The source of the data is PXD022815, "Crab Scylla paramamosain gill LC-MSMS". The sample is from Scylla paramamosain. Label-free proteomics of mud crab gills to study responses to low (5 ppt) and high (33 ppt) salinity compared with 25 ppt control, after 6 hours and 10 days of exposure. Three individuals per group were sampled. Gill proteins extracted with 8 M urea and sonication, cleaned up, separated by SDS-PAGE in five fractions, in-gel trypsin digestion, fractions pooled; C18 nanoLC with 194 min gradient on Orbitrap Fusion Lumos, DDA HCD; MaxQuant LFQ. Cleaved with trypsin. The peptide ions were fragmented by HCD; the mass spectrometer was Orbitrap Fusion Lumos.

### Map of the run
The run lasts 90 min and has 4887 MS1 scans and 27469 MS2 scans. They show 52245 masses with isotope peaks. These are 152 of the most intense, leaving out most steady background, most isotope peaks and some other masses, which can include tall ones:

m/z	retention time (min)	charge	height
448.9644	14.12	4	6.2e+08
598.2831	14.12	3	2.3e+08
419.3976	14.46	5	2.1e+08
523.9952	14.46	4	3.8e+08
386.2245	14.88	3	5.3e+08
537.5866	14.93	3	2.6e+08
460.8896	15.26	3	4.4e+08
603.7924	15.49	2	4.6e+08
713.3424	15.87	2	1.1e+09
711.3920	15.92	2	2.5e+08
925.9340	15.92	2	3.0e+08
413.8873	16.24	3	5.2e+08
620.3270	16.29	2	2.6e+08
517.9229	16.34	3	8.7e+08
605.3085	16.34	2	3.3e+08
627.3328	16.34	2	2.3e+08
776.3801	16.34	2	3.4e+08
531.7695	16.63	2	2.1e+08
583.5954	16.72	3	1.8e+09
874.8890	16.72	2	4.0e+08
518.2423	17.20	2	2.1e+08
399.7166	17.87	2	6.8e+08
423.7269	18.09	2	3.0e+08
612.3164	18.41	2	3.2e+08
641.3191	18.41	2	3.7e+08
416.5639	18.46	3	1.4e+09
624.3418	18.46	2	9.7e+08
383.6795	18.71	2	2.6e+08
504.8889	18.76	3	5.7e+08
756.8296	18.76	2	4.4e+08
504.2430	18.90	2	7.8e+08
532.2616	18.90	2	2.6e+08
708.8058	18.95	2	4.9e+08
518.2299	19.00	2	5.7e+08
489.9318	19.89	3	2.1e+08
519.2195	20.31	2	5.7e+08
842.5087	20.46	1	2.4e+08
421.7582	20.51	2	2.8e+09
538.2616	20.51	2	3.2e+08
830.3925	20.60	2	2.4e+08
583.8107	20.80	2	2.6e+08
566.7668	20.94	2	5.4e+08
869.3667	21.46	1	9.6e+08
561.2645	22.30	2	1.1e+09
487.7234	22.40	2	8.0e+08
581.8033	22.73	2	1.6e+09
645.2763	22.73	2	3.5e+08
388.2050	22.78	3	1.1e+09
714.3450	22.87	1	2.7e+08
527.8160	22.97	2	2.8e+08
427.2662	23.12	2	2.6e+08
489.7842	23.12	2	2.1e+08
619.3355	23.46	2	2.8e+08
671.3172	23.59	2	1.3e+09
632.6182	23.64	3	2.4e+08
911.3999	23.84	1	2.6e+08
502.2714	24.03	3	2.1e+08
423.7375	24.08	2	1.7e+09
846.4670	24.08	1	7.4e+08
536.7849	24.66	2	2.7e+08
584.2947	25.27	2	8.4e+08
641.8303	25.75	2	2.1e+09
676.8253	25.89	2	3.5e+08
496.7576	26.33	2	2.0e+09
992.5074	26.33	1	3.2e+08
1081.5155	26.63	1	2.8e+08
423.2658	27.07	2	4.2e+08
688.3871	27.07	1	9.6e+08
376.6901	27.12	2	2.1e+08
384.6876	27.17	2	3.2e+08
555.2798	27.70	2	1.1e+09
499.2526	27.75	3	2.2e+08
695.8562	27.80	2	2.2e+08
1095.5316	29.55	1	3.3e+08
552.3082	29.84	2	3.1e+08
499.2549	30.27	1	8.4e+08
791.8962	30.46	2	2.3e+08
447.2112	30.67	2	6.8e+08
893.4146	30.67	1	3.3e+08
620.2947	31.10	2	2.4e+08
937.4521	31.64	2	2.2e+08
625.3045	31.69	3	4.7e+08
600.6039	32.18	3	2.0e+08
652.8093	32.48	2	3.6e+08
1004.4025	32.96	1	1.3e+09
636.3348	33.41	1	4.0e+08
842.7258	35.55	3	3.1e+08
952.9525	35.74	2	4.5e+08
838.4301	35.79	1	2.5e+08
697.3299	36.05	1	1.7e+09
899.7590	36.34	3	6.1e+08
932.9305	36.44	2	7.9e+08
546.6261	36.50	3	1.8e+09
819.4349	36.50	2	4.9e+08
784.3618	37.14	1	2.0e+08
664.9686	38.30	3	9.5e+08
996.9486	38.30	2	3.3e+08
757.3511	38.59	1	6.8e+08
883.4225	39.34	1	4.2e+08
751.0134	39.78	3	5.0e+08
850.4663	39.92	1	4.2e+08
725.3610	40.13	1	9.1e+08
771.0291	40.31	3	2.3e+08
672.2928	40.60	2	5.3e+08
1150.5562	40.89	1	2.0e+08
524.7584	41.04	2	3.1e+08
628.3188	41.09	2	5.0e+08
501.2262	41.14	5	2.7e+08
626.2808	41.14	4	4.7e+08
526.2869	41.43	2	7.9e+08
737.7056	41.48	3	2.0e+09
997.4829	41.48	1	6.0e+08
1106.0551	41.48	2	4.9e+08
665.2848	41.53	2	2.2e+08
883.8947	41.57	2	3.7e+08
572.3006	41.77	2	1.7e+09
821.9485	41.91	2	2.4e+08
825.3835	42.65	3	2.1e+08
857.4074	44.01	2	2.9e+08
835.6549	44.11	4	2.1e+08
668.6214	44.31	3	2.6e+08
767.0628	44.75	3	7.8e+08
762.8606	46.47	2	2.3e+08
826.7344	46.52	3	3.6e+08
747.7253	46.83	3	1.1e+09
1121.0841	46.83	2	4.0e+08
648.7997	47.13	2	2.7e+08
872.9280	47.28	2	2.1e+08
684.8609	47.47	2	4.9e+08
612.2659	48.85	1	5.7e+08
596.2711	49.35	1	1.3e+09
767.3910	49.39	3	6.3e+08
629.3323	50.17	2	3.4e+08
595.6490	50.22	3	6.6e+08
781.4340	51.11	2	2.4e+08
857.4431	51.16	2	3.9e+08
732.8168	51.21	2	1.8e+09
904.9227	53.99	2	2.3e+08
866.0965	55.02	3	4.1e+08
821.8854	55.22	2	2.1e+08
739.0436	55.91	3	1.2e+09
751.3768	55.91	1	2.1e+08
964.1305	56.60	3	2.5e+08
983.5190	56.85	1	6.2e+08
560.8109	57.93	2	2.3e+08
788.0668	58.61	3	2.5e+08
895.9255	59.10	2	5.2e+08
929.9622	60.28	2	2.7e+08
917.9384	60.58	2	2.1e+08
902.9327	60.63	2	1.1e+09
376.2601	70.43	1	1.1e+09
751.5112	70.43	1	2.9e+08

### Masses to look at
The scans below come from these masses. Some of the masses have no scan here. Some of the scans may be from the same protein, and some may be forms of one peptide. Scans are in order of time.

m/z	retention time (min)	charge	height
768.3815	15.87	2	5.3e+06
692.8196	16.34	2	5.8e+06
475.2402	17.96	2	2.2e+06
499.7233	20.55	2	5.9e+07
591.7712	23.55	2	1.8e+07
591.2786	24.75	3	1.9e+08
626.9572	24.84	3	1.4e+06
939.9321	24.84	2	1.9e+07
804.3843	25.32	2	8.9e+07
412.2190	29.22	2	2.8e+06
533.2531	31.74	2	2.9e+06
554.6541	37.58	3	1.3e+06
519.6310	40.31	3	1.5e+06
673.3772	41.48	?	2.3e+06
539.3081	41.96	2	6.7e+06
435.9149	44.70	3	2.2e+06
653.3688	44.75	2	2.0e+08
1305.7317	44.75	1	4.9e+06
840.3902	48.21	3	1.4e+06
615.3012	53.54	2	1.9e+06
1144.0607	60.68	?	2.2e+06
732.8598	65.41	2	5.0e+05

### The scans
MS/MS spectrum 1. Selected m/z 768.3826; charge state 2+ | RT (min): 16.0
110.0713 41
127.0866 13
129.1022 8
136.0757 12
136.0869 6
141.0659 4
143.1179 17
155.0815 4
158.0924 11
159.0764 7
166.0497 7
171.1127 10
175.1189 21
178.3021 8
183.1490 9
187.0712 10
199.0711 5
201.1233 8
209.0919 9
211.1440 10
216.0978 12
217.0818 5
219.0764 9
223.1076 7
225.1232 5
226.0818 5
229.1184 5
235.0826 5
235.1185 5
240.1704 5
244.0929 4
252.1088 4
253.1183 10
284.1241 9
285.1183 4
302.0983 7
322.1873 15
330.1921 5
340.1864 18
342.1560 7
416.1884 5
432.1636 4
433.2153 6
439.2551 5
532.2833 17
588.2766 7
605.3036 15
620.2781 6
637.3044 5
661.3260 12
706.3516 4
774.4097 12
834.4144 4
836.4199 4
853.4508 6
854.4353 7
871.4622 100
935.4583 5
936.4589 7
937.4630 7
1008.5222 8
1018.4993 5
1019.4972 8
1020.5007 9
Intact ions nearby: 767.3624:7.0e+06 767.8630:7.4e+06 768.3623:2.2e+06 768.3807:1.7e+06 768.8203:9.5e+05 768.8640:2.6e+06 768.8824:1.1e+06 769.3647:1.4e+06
Labelled peaks: y(1) +R (175.12), y(4) +NSG (433.22), y(5) +V (532.28), y(6) +E (661.33), y(7) +L (774.41), y(8) +P (871.46), y(9) +H (1008.52), b(2) +AV (171.11), y(1)-NH3 (158.09), y(4)-NH3 (416.19), y(8)-H2O (853.45), y(8)-NH3 (854.44), a(2) (143.12), PL-CO internal (183.15), VE-CO internal (201.12), PL internal (211.14), EN-CO internal (216.10), EN-H2O internal (226.08), VE internal (229.12), HP internal (235.12), EN internal (244.09), NH internal (252.11), PLE internal (340.19), PLEV internal (439.26), immonium H (110.07)
Assignment: AVENNHPLEVNSGR - secure, 99%
Protein: Tyrosinase copper-binding domain-containing protein (O3P69_004987, A0AAW0UCQ1)

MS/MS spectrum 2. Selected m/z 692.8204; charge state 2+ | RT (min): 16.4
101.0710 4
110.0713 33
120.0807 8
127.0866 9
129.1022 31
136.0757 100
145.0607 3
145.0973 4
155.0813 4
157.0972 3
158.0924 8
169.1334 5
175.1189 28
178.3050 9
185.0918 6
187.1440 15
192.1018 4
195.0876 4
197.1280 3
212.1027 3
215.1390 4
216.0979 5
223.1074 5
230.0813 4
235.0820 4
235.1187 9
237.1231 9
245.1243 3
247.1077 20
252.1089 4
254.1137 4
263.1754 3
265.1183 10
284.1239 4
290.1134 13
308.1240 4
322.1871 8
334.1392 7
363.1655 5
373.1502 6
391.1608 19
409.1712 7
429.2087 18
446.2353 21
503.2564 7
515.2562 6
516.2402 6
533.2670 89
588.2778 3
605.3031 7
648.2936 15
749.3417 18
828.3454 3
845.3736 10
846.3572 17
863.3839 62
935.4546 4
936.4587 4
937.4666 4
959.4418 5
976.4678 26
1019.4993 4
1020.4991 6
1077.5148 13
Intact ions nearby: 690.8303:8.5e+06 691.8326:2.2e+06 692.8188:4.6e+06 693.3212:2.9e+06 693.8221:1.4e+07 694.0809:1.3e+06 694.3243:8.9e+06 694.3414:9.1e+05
Labelled peaks: y(1) +R (175.12), y(4) +PSS (446.24), y(5) +S (533.27), y(6) +D (648.29), y(7) +T (749.34), y(8) +N (863.38), y(9) +I (976.47), y(10) +T (1077.51), b(2) +GS (145.06), b(3) +Y (308.12), b(4) +T (409.17), y(1)-NH3 (158.09), y(2)-NH3 (245.12), y(4)-NH3 (429.21), y(5)-H2O (515.26), y(5)-NH3 (516.24), y(8)-H2O (845.37), y(8)-NH3 (846.36), y(9)-NH3 (959.44), b(3)-H2O (290.11), b(4)-H2O (391.16), SP-CO internal (157.10), SP internal (185.09), TI-CO internal (187.14), TI-H2O internal (197.13), TI internal (215.14), NT internal (216.10), YT-CO internal (237.12), YT-H2O internal (247.11), YT internal (265.12), immonium Y (136.08)
Assignment: GSYTINTDSPSSR - secure, 99%
Protein: Papilin (O3P69_006372, A0AAW0U5C0)

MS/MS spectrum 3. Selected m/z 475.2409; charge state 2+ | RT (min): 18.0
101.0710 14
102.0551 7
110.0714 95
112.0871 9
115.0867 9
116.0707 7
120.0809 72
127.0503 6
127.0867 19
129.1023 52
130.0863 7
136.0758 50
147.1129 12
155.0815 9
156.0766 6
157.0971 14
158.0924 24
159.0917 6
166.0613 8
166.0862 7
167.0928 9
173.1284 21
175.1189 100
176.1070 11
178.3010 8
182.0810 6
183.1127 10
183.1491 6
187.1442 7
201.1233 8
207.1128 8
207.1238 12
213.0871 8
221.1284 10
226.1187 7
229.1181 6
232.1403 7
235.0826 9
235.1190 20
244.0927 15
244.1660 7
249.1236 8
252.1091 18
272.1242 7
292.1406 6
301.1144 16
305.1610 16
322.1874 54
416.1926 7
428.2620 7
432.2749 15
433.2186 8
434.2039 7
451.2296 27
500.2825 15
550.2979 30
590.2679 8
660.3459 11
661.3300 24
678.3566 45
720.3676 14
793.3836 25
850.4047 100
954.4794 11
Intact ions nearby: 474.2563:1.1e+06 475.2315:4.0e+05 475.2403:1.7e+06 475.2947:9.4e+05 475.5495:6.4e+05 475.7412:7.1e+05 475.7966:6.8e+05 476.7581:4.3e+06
Labelled peaks: y(1) +R (175.12), y(2) +F (322.19), y(3) +E (451.23), y(4) +V (550.30), y(5) +Q (678.36), y(6) +D (793.38), y(7) +G (850.40), b(2) +VG (157.10), b(3) +D (272.12), y(1)-NH3 (158.09), y(2)-NH3 (305.16), y(3)-H2O (433.22), y(3)-NH3 (434.20), y(5)-H2O (660.35), y(5)-NH3 (661.33), a(2) (129.10), VE-CO internal (201.12), VE internal (229.12), DQ internal (244.09), GDQ internal (301.11), immonium Q (101.07), immonium E (102.06), immonium R-NH3 (112.09), immonium F (120.08)
Assignment: VGDQVEFR - secure, 99%
Protein: Integrin beta (O3P69_015754, A0AAW0T8G8)

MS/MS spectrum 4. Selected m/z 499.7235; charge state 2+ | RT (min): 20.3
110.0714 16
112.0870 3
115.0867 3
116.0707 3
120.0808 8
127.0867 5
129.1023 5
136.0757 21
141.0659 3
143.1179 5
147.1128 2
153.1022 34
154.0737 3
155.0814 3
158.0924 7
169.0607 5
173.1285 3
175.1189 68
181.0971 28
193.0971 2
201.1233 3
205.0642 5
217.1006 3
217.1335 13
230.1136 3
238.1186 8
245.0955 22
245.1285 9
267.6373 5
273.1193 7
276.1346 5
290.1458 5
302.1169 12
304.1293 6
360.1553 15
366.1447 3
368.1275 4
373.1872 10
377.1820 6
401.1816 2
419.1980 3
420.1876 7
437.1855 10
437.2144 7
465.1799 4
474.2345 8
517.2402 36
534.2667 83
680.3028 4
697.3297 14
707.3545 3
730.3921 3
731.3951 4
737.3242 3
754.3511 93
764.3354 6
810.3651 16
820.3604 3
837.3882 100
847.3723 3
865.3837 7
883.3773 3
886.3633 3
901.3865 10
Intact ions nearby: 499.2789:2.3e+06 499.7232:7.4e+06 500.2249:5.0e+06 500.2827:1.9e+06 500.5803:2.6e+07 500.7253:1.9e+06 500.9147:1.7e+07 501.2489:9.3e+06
Labelled peaks: y(1) +R (175.12), y(2) +D (290.15), y(3) +F (437.21), y(4) +P (534.27), y(4)^2+ (267.64), y(5) +Y (697.33), y(6) +G (754.35), y(7) +M[Oxidation] (901.39), b(2) +PM[Oxidation] (245.10), b(3) +G (302.12), b(4) +Y (465.18), y(1)-NH3 (158.09), y(2)-NH3 (273.12), y(3)-NH3 (420.19), y(4)-NH3 (517.24), y(5)-NH3 (680.30), y(6)-NH3 (737.32), y(7)-CH4SO (837.39), y(7)-H2O (883.38), b(2)-CH4SO (181.10), b(3)-CH4SO (238.12), b(4)-CH4SO (401.18), a(2) (217.10), a(4) (437.19), M[Oxidation]G internal (205.06), PF-CO internal (217.13), PF internal (245.13), PFD internal (360.16), M[Oxidation]GY internal (368.13), immonium R-NH3 (112.09), immonium F (120.08), immonium Y (136.08)
Assignment: PM[Oxidation]GYPFDR - secure, 99%
Protein: Tyrosinase copper-binding domain-containing protein (O3P69_004987, A0AAW0UCQ1)

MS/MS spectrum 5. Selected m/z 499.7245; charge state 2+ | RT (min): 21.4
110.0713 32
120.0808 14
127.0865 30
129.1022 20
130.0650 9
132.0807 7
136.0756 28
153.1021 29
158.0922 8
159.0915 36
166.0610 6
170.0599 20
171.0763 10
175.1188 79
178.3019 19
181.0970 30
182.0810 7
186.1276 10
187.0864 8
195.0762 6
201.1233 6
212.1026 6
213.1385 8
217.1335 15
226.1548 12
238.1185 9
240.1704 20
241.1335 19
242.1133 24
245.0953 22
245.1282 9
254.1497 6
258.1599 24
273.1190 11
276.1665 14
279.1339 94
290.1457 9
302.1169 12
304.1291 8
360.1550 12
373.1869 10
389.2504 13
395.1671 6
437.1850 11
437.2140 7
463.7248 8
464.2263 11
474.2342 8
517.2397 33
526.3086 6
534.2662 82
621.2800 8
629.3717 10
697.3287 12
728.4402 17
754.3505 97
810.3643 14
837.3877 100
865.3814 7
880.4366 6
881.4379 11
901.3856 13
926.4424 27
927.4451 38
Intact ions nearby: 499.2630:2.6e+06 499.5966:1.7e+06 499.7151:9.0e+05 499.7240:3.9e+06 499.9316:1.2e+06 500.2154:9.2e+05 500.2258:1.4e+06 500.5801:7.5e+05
The same precursor as scan 4. The peaks in common include scan 4's b(3), y(1), y(2), y(3), y(4), y(5), y(6) and y(7).
Labelled peaks: y(1) +R (175.12), y(2) +D (290.15), y(3) +F (437.21), y(4) +P (534.27), y(5) +Y (697.33), y(6) +G (754.35), y(7) +M[Oxidation] (901.39), b(2) +PM[Oxidation] (245.10), b(3) +G (302.12), y(1)-NH3 (158.09), y(2)-NH3 (273.12), y(4)-NH3 (517.24), y(7)-CH4SO (837.39), b(2)-CH4SO (181.10), b(3)-CH4SO (238.12), PFD internal (360.16), immonium F (120.08), immonium Y (136.08)
Assignment: PM[Oxidation]GYPFDR - secure, 99%
Protein: Tyrosinase copper-binding domain-containing protein (O3P69_004987, A0AAW0UCQ1)

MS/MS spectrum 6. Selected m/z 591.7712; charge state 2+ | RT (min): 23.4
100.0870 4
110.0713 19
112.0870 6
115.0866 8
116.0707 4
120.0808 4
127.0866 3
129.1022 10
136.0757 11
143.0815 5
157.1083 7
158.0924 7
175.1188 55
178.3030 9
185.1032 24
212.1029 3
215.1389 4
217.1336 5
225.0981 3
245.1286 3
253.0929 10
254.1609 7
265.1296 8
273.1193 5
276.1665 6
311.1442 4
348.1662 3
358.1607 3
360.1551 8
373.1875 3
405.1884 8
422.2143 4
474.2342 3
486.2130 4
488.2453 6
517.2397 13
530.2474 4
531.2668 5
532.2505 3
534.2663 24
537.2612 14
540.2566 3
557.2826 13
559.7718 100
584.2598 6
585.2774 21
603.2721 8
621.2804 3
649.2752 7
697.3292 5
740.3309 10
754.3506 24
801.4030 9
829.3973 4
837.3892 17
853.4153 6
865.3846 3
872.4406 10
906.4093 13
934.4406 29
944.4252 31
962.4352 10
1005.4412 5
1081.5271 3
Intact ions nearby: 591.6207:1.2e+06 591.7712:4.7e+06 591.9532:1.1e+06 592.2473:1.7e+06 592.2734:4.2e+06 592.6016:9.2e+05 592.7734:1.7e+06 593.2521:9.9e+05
Relative to scan 5, the neutral mass is about 184.09 Da heavier. The peaks in common include that scan's y(1), y(4), y(5) and y(6). Moved by the same mass: scan 5's b(3) to 486.21 (b(4) here).
Labelled peaks: y(1) +R (175.12), y(4) +PFD (534.27), y(5) +Y (697.33), y(6) +G (754.35), b(1) +[Formyl]-R (185.10), b(4) +PM[Oxidation]G (486.21), b(5) +Y (649.28), y(1)-NH3 (158.09), y(2)-NH3 (273.12), y(4)-NH3 (517.24), y(7)-CH4SO (837.39), y(8)-CH4SO (934.44), b(2)-NH3 (265.13), b(4)-CH4SO (422.21), b(5)-CH4SO (585.28), b(7)-CH4SO (829.40), b(8)-CH4SO (944.43), a(1) (157.11), a(2) (254.16), a(5) (621.28), prec-CH4SO^2+ (559.77), PFD internal (360.16), immonium R-NH3 (112.09), immonium F (120.08), immonium Y (136.08)
Assignment: [Formyl]-RPM[Oxidation]GYPFDR - probable, 85%
Protein: Tyrosinase copper-binding domain-containing protein (O3P69_004987, A0AAW0UCQ1)

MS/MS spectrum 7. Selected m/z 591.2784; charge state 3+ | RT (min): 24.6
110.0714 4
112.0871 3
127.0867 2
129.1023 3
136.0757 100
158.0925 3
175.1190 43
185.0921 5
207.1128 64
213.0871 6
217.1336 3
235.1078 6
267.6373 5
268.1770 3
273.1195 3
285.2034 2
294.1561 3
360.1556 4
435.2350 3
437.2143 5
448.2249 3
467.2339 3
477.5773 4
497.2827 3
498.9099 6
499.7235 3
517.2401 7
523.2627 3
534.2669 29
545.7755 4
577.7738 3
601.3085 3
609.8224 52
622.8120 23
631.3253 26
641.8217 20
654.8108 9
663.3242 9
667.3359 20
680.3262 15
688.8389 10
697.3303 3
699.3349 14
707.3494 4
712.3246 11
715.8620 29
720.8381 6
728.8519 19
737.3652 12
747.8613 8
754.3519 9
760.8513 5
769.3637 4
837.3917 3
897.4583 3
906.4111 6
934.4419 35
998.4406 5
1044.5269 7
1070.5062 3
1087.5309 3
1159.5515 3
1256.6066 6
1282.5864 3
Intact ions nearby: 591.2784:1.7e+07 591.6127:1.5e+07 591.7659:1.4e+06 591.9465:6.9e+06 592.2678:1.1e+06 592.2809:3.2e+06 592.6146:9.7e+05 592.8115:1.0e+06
Against scan 5, this peptide measures about 773.38 Da heavier. The peaks in common include scan 5's y(1), y(3), y(4), y(5) and y(6).
Labelled peaks: y(1) +R (175.12), y(3) +FD (437.21), y(4) +P (534.27), y(4)^2+ (267.64), y(5) +Y (697.33), y(6) +G (754.35), y(8) +PM[Oxidation] (998.44), y(8)^2+ (499.72), y(9)^2+ +R (577.77), y(10)^2+ +K[Carbamyl] (663.32), y(11)^2+ +D (720.84), y(12)^2+ +P (769.36), b(2) +AY (235.11), y(1)-NH3 (158.09), y(2)-NH3 (273.12), y(4)-NH3 (517.24), y(7)-CH4SO (837.39), y(8)-CH4SO (934.44), y(9)-CH4SO^2+ (545.78), y(10)-CH4SO^2+ (631.33), y(10)-NH3^2+ (654.81), y(11)-CH4SO^2+ (688.84), y(11)-NH3^2+ (712.32), y(12)-CH4SO^2+ (737.37), y(12)-NH3^2+ (760.85), a(2) (207.11), PD-CO internal (185.09), PD internal (213.09), PFD internal (360.16), immonium R-NH3 (112.09), immonium Y (136.08)
Assignment: AYPDK[Carbamyl]RPM[Oxidation]GYPFDR - uncertain, 60%; alternatively [Carbamyl]-AYPDKRPM[Oxidation]GYPFDR - outside chance, 15%
Same sequence; the site is what is uncertain.
Protein: Tyrosinase copper-binding domain-containing protein (O3P69_004987, A0AAW0UCQ1), if the peptide is right

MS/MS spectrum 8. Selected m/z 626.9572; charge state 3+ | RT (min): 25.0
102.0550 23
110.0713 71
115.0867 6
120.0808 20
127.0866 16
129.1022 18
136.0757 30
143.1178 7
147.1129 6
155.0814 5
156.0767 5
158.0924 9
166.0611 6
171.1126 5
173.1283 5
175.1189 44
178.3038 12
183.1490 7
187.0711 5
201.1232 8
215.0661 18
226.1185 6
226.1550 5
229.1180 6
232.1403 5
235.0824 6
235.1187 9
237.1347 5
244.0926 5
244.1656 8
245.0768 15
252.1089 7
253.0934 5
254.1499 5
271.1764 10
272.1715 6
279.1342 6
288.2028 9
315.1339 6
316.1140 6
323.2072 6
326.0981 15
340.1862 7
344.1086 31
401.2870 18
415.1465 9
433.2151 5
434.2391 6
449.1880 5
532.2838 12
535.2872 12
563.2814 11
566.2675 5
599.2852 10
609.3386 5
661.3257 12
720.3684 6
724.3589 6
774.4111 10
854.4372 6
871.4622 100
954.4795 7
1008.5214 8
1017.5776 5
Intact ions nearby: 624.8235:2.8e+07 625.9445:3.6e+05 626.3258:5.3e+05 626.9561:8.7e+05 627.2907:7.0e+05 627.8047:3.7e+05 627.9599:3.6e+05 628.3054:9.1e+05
Relative to scan 1, this peptide measures about 343.10 Da heavier. Recurring here: that scan's y(1), y(4), y(5), y(6), y(7), y(8) and y(9).
Labelled peaks: y(1) +R (175.12), y(2) +G (232.14), y(4) +NS (433.22), y(5) +V (532.28), y(6) +E (661.33), y(7) +L (774.41), y(8) +P (871.46), y(9) +H (1008.52), b(2) +[Formyl]-AD (215.07), b(3) +E (344.11), b(4) +A (415.15), y(1)-NH3 (158.09), y(8)-NH3 (854.44), b(3)-H2O (326.10), a(2) (187.07), a(3) (316.11), AV-CO internal (143.12), AV internal (171.11), VE-CO internal (201.12), VE internal (229.12), HP internal (235.12), EN internal (244.09), DE internal (245.08), NH internal (252.11), PLE internal (340.19), immonium E (102.06), immonium H (110.07)
Assignment: [Formyl]-ADEAVENNHPLEVNSGR - probable, 85%
Protein: Tyrosinase copper-binding domain-containing protein (O3P69_004987, A0AAW0UCQ1)

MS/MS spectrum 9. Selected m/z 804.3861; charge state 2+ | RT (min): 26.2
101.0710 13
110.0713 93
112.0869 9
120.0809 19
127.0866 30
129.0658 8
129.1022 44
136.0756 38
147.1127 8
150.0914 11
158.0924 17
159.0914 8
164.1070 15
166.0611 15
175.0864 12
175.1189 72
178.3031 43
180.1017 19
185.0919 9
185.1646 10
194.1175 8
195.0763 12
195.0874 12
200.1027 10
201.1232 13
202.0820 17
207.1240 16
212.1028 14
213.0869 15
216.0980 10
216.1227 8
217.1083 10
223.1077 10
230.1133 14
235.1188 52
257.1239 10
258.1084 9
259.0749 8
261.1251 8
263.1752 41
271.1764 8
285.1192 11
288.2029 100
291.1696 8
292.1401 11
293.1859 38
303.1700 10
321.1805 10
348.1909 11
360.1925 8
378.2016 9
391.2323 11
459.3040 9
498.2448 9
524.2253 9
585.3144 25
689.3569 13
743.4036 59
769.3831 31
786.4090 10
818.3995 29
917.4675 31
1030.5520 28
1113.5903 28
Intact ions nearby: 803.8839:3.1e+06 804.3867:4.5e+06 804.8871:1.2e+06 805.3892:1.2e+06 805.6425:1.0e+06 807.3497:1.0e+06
Labelled peaks: y(1) +R (175.12), y(2) +L (288.20), y(6) (689.36), y(7) +E (818.40), y(8) +V (917.47), y(9) +L (1030.55), b(2) +SN (202.08), y(1)-NH3 (158.09), y(2)-NH3 (271.18), y(10)-CH4SO (1113.59), b(3)-H2O (285.12), M[Oxidation]LV internal (360.19), immonium Q (101.07), immonium R-NH3 (112.09)
Assignment: SNTQM[Oxidation]LVENTADLR - secure, 99%
Protein: EGF-like domain-containing protein (O3P69_000706, A0AAW0UVX0)

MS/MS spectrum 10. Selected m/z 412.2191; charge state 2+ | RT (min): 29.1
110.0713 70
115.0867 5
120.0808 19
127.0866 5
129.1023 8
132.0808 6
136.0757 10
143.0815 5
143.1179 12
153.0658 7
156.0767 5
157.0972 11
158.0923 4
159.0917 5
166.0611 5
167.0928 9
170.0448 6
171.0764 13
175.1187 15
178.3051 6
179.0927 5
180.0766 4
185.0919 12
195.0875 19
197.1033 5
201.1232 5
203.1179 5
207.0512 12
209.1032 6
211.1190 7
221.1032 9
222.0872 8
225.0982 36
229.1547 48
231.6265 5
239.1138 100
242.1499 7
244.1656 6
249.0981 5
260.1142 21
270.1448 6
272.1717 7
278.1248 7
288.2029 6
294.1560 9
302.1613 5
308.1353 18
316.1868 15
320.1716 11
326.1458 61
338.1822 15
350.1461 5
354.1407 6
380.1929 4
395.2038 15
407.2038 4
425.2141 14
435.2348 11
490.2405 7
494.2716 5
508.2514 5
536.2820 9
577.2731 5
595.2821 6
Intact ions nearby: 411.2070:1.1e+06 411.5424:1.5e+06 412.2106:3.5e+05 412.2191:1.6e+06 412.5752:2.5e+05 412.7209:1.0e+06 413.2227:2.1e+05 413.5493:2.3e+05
Labelled peaks: no ion series assigned
Assignment: unidentified

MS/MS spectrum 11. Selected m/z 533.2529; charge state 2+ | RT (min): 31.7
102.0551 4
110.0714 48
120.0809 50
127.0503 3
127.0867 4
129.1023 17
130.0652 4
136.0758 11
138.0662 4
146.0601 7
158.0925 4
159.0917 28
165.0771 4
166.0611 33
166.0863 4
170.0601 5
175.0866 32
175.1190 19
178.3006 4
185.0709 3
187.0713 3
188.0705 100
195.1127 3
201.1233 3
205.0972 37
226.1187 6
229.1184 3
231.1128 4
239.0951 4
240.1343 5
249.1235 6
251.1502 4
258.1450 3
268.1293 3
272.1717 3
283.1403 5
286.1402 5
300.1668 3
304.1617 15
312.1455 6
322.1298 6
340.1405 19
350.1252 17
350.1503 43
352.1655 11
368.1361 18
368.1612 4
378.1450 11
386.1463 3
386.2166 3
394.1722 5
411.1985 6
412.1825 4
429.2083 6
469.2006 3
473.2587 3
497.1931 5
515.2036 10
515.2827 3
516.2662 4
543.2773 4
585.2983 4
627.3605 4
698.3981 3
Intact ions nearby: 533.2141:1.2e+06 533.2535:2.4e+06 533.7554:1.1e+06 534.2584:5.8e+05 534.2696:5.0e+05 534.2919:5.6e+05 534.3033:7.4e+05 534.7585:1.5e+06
Labelled peaks: y(1) +W (205.10), y(2) +F (352.17), b(3) +GNK (300.17), b(4) +E (429.21), b(6) +GV (585.30), b(3)-NH3 (283.14), b(4)-H2O (411.20), b(4)-NH3 (412.18), b(5)-NH3 (469.20), a(3) (272.17), EGV-H2O internal (268.13), EGV internal (286.14), immonium E (102.06), immonium F (120.08), immonium W (159.09)
Assignment: GNKEGVEFW - favoured, 80%
Protein: Tyrosinase copper-binding domain-containing protein (O3P69_004987, A0AAW0UCQ1), if the peptide is right

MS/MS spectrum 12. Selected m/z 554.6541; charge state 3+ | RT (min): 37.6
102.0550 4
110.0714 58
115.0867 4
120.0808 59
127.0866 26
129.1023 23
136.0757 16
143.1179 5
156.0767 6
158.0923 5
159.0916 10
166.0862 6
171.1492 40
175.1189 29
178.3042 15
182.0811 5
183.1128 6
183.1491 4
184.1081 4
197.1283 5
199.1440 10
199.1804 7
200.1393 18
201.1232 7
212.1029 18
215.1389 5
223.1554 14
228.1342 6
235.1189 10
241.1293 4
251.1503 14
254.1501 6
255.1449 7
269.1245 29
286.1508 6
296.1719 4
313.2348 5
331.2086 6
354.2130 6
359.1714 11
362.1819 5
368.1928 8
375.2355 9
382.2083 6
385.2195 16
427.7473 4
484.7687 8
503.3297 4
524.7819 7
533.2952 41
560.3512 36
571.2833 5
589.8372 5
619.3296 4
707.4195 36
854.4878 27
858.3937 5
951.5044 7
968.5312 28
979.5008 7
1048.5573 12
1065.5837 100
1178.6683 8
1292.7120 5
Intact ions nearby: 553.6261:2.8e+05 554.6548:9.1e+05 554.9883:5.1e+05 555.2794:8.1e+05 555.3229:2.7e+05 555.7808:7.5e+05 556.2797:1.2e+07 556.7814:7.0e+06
Labelled peaks: y(1) +R (175.12), y(3) +TV (375.24), y(4) +K (503.33), y(5) +G (560.35), y(6) +F (707.42), y(6)^2+ (354.21), y(7) +F (854.49), y(7)^2+ (427.75), y(8) +N (968.53), y(8)^2+ (484.77), y(9) +P (1065.58), y(9)^2+ (533.30), y(10) +L (1178.67), y(10)^2+ (589.84), y(11) +N (1292.71), b(2) +VV (199.14), y(1)-NH3 (158.09), y(8)-NH3 (951.50), y(9)-NH3 (1048.56), y(9)-NH3^2+ (524.78), a(2) (171.15), TV-H2O internal (183.11), PN-CO internal (184.11), NL-CO internal (200.14), TV internal (201.12), PN internal (212.10), NL internal (228.13), K[Carbamyl]N internal (286.15), PNF internal (359.17), VK[Carbamyl]N internal (385.22), immonium F (120.08)
Assignment: VVK[Carbamyl]NLPNFFGKTVR - probable, 90%
Protein: Tyrosinase copper-binding domain-containing protein (O3P69_004987, A0AAW0UCQ1)

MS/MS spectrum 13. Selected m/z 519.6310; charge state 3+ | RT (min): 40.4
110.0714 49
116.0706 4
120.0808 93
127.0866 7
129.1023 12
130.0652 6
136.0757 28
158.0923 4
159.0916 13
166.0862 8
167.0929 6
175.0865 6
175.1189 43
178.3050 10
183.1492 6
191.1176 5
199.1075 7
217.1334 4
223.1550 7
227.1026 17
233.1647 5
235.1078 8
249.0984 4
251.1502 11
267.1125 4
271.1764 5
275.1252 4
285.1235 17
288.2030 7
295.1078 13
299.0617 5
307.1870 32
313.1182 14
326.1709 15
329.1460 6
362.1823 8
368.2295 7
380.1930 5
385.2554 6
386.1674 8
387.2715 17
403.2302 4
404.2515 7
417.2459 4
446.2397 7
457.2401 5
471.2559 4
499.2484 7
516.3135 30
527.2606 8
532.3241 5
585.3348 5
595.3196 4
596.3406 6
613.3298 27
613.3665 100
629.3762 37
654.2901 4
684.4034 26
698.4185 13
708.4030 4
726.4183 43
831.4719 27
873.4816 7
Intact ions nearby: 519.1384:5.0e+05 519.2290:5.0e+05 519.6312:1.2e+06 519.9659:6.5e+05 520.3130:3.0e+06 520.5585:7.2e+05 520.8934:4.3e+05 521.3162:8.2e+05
Labelled peaks: y(1) +R (175.12), y(2) +I (288.20), y(3) +V (387.27), y(4) +E (516.31), y(5) +P (613.37), y(5)^2+ (307.19), y(6) +A (684.40), y(7) +F (831.47), b(5) (457.24), b(7) +VG (613.33), b(8) +I (726.42), b(9) +F (873.48), y(1)-NH3 (158.09), y(2)-NH3 (271.18), y(5)-NH3 (596.34), b(3)-NH3 (326.17), b(7)-H2O (595.32), b(8)-H2O (708.40), a(7) (585.33), a(8) (698.42), PE-CO internal (199.11), PE internal (227.10), VN[Deamidated]GG internal (329.15), VGIF internal (417.25), immonium F (120.08)
Assignment: KVN[Deamidated]GGVGIFAPEVIR - probable, 95%
Protein: Papilin (O3P69_006372, A0AAW0U5C0)

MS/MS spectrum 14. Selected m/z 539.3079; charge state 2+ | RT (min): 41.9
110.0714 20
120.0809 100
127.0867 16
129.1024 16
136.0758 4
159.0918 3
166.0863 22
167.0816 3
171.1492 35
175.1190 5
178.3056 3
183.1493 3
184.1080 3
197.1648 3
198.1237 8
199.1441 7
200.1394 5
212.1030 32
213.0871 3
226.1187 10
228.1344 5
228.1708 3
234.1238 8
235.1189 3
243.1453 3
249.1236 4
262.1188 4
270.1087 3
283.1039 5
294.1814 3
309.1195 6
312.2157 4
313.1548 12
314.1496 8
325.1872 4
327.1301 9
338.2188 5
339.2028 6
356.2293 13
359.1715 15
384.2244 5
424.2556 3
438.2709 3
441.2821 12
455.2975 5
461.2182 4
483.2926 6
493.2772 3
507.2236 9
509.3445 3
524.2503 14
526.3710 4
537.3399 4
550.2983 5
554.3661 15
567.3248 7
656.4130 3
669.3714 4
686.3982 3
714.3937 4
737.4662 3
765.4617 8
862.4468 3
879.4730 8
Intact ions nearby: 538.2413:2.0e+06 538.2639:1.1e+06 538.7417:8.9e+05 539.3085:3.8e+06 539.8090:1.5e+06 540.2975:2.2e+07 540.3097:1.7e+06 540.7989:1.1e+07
Labelled peaks: y(1) +F (166.09), y(2) +F (313.15), y(4) +PN (524.25), y(7) +KNL (879.47), b(2) +VV (199.14), b(4) +KN (441.28), b(5) +L (554.37), b(7) +PN (765.46), y(4)-NH3 (507.22), y(7)-NH3 (862.45), b(4)-NH3 (424.26), b(5)-NH3 (537.34), a(2) (171.15), a(5) (526.37), a(7) (737.47), PN-CO internal (184.11), NL-CO internal (200.14), PN internal (212.10), NL internal (228.13), VK internal (228.17), NF-CO internal (234.12), KN internal (243.15), NF internal (262.12), NLP internal (325.19), KNL internal (356.23), PNF internal (359.17), VKNL internal (455.30), immonium F (120.08)
Assignment: VVKNLPNFF - secure, 98%
Protein: Tyrosinase copper-binding domain-containing protein (O3P69_004987, A0AAW0UCQ1)

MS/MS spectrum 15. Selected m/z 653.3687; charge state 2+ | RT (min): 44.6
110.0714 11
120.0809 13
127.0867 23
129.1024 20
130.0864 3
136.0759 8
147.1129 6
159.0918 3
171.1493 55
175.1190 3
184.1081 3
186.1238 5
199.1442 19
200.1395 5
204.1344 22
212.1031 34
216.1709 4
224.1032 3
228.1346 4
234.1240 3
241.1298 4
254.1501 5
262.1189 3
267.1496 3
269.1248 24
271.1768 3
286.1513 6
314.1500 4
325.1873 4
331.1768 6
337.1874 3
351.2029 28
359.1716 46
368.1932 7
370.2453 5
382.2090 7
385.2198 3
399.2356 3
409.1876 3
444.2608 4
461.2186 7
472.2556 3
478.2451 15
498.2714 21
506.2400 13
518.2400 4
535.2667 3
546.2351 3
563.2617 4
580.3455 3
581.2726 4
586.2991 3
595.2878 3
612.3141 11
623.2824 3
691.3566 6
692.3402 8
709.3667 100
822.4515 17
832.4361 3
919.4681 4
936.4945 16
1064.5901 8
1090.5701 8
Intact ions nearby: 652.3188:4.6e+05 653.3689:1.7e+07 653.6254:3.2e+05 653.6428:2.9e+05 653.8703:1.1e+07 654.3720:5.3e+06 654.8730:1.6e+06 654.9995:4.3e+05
Relative to scan 12, the neutral mass is about 356.22 Da lighter. Shared peaks include scan 12's b(2). Shifted by that mass: that scan's y(4) to 147.11 (y(1) here), y(5) to 204.13 (y(2) here), y(6) to 351.20 (y(3) here), y(7) to 498.27 (y(4) here), y(8) to 612.31 (y(5) here).
Labelled peaks: y(1) +K (147.11), y(2) +G (204.13), y(3) +F (351.20), y(4) +F (498.27), y(5) +N (612.31), y(6) +P (709.37), y(7) +L (822.45), y(8) +N (936.49), b(2) +VV (199.14), b(3) +K[Carbamyl] (370.25), y(1)-H2O (129.10), y(1)-NH3 (130.09), y(2)-H2O (186.12), y(5)-NH3 (595.29), y(6)-NH3 (692.34), y(8)-NH3 (919.47), y(9)-NH3 (1090.57), b(5)-NH3 (580.35), a(2) (171.15), PN-CO internal (184.11), NL-CO internal (200.14), PN internal (212.10), NL internal (228.13), NF-CO internal (234.12), NF internal (262.12), VK[Carbamyl] internal (271.18), K[Carbamyl]N internal (286.15), NLP internal (325.19), PNF internal (359.17), VK[Carbamyl]N internal (385.22), K[Carbamyl]NL internal (399.24), NFF internal (409.19), LPNF internal (472.26), PNFF internal (506.24), PNFFG internal (563.26), immonium F (120.08)
Assignment: VVK[Carbamyl]NLPNFFGK - probable, 90%
Protein: Tyrosinase copper-binding domain-containing protein (O3P69_004987, A0AAW0UCQ1)

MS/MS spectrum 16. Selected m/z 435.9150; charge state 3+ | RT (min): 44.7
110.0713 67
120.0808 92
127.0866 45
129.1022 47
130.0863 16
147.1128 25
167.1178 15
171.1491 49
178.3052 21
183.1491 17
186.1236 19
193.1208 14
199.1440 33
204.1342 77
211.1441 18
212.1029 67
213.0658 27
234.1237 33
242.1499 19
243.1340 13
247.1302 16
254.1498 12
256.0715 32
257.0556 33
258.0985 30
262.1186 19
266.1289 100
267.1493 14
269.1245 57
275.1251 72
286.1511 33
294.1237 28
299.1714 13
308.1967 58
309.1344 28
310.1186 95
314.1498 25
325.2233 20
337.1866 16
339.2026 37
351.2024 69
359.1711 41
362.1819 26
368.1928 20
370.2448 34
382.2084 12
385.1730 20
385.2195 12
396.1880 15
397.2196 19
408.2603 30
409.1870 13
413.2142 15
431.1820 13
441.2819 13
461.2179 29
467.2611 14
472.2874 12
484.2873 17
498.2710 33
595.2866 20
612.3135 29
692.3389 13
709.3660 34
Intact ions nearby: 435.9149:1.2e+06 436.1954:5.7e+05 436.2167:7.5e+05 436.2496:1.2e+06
Same neutral mass as scan 15, at another charge and at about the same time. The peaks in common include scan 15's b(2), b(3), y(1), y(2), y(3), y(4), y(5) and y(6).
Labelled peaks: y(1) +K (147.11), y(2) +G (204.13), y(3) +F (351.20), y(4) +F (498.27), y(5) +N (612.31), y(6) +P (709.37), b(2) +VV (199.14), b(3) +K[Carbamyl] (370.24), b(4) +N (484.29), y(1)-H2O (129.10), y(1)-NH3 (130.09), y(2)-H2O (186.12), y(5)-NH3 (595.29), y(6)-NH3 (692.34), b(4)-NH3 (467.26), b(6)-NH3^2+ (339.20), a(2) (171.15), PNF internal (359.17), VK[Carbamyl]N internal (385.22), NFF internal (409.19), immonium F (120.08)
Assignment: VVK[Carbamyl]NLPNFFGK - favoured, 75%; alternatively [Carbamyl]-VVKNLPNFFGK - outside chance, 15%
Same sequence; the site is what is uncertain.
Protein: Tyrosinase copper-binding domain-containing protein (O3P69_004987, A0AAW0UCQ1)

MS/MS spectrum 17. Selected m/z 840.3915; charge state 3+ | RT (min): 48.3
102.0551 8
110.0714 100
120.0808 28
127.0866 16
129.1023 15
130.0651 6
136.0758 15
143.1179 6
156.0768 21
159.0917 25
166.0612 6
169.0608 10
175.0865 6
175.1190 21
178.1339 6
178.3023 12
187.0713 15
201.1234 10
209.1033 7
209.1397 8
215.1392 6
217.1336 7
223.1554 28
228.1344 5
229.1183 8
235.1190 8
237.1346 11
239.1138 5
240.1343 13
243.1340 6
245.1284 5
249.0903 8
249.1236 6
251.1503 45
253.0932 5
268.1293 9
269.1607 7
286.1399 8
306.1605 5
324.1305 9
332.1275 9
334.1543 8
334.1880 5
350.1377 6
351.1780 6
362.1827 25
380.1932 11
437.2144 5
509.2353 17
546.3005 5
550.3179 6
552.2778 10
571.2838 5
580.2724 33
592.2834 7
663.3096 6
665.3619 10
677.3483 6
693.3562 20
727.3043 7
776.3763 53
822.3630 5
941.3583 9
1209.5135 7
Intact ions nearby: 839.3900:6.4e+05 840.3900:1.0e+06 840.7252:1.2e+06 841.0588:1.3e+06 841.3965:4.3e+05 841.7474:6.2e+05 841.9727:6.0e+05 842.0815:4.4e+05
Labelled peaks: y(1) +H (156.08), y(2) +L (269.16), y(5) +HAD (592.28), y(12) (1209.51), b(2) +EG (187.07), b(3) +V (286.14), y(2)-H2O (251.15), y(4)-H2O (437.21), b(2)-H2O (169.06), b(3)-H2O (268.13), a(1) (102.06), HAD internal (324.13), NVH internal (351.18), immonium H (110.07), immonium F (120.08), immonium W (159.09)
Assignment: EGVEFWLNVHVTSGDDAAHADLH - probable, 90%
Protein: Tyrosinase copper-binding domain-containing protein (O3P69_004987, A0AAW0UCQ1)

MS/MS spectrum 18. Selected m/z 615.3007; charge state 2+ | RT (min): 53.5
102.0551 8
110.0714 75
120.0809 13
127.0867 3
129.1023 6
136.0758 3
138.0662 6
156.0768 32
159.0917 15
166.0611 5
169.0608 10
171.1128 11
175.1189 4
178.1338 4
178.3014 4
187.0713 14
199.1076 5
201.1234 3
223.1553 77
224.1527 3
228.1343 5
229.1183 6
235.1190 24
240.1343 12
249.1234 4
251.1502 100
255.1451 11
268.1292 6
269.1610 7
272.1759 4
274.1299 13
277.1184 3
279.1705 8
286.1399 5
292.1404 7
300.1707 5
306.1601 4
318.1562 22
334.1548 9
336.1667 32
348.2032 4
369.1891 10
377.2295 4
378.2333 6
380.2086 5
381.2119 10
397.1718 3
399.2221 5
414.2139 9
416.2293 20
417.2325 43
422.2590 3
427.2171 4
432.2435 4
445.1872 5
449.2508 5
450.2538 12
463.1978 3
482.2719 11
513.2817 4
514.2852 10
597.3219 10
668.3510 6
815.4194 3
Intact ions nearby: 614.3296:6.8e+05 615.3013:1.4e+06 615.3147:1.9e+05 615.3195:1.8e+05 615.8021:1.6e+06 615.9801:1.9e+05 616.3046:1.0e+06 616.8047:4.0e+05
Relative to scan 17, this peptide measures about 1289.57 Da lighter. Shared peaks include that scan's b(2), b(3) and y(1).
Labelled peaks: y(1) +H (156.08), y(2) +V (255.15), y(3) +N (369.19), y(4) +L (482.27), y(5) +W (668.35), y(6) +F (815.42), b(2) +EG (187.07), b(3) +V (286.14), y(1)-H2O (138.07), b(2)-H2O (169.06), b(3)-H2O (268.13), b(4)-H2O (397.17), a(1) (102.06), WLN internal (414.21), EFW-H2O internal (445.19), EFW internal (463.20), WLNV internal (513.28), immonium H (110.07), immonium F (120.08), immonium W (159.09)
Assignment: EGVEFWLNVH - secure, 99%
Protein: Tyrosinase copper-binding domain-containing protein (O3P69_004987, A0AAW0UCQ1)

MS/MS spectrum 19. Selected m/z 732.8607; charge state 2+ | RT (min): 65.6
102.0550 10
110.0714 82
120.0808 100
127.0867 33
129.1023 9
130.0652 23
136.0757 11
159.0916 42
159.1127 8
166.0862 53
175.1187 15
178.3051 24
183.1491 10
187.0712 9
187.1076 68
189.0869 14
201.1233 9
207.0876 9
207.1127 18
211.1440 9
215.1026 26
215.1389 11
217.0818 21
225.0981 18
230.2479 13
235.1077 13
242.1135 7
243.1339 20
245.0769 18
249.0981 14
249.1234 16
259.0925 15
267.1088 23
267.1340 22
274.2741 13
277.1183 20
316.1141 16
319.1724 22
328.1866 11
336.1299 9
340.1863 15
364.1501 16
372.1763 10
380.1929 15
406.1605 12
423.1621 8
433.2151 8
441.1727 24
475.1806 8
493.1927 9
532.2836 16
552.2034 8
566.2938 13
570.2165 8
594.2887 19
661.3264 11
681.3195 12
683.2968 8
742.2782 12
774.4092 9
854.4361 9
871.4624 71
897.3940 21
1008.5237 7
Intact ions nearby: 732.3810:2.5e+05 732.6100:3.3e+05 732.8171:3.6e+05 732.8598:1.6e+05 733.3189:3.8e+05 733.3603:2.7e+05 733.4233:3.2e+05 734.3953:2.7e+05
Against scan 1, the neutral mass is about 71.04 Da lighter. Recurring here: that scan's y(1), y(4), y(5), y(6), y(7), y(8) and y(9).
Labelled peaks: y(1) +R (175.12), y(3) +SG (319.17), y(4) +N (433.22), y(5) +V (532.28), y(6) +E (661.33), y(7) +L (774.41), y(8) +P (871.46), y(9) +H (1008.52), y(8)-NH3 (854.44), a(2) (201.12), PLE internal (340.19), immonium E (102.06), immonium H (110.07)
Assignment: VENNHPLEVNSGR - secure, 99%
Protein: Tyrosinase copper-binding domain-containing protein (O3P69_004987, A0AAW0UCQ1)

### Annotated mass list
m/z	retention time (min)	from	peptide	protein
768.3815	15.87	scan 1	AVENNHPLEVNSGR	Tyrosinase copper-binding domain-containing protein (A0AAW0UCQ1)
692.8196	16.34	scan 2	GSYTINTDSPSSR	Papilin (A0AAW0U5C0)
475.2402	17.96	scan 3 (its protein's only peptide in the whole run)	VGDQVEFR	Integrin beta (A0AAW0T8G8) (rests on one peptide)
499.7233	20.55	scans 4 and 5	PM[Oxidation]GYPFDR	Tyrosinase copper-binding domain-containing protein (A0AAW0UCQ1)
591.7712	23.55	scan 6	[Formyl]-RPM[Oxidation]GYPFDR	Tyrosinase copper-binding domain-containing protein (A0AAW0UCQ1)
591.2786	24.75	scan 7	AYPDK[Carbamyl]RPM[Oxidation]GYPFDR (uncertain)	Tyrosinase copper-binding domain-containing protein (A0AAW0UCQ1), if the peptide is right
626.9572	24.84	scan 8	[Formyl]-ADEAVENNHPLEVNSGR	Tyrosinase copper-binding domain-containing protein (A0AAW0UCQ1)
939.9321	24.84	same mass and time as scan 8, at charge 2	[Formyl]-ADEAVENNHPLEVNSGR	Tyrosinase copper-binding domain-containing protein (A0AAW0UCQ1)
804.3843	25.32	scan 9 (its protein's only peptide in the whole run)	SNTQM[Oxidation]LVENTADLR	EGF-like domain-containing protein (A0AAW0UVX0) (rests on one peptide)
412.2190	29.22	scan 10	unknown	-
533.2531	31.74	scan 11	GNKEGVEFW (uncertain)	Tyrosinase copper-binding domain-containing protein (A0AAW0UCQ1), if the peptide is right
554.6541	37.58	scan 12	VVK[Carbamyl]NLPNFFGKTVR	Tyrosinase copper-binding domain-containing protein (A0AAW0UCQ1)
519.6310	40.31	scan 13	KVN[Deamidated]GGVGIFAPEVIR	Papilin (A0AAW0U5C0)
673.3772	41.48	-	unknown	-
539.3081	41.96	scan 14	VVKNLPNFF	Tyrosinase copper-binding domain-containing protein (A0AAW0UCQ1)
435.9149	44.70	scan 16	VVK[Carbamyl]NLPNFFGK (site uncertain)	Tyrosinase copper-binding domain-containing protein (A0AAW0UCQ1)
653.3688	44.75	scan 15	VVK[Carbamyl]NLPNFFGK	Tyrosinase copper-binding domain-containing protein (A0AAW0UCQ1)
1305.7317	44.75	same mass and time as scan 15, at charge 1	VVK[Carbamyl]NLPNFFGK	Tyrosinase copper-binding domain-containing protein (A0AAW0UCQ1)
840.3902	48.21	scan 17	EGVEFWLNVHVTSGDDAAHADLH	Tyrosinase copper-binding domain-containing protein (A0AAW0UCQ1)
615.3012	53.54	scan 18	EGVEFWLNVH	Tyrosinase copper-binding domain-containing protein (A0AAW0UCQ1)
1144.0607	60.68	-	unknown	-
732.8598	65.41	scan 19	VENNHPLEVNSGR	Tyrosinase copper-binding domain-containing protein (A0AAW0UCQ1)

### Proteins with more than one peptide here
- Scans 1, 4, 5, 6, 8, 12, 14, 15, 16, 17, 18 and 19: 10 peptides of Tyrosinase copper-binding domain-containing protein (O3P69_004987, A0AAW0UCQ1). These scans cover residues 553-569, 585-607, 629-637 and 644-657 of its 664 residues. Scans 7 and 11 may belong here too.
- Scans 2 and 13: 2 peptides of Papilin (O3P69_006372, A0AAW0U5C0). These scans cover residues 316-330 and 2045-2057 of its 2298 residues.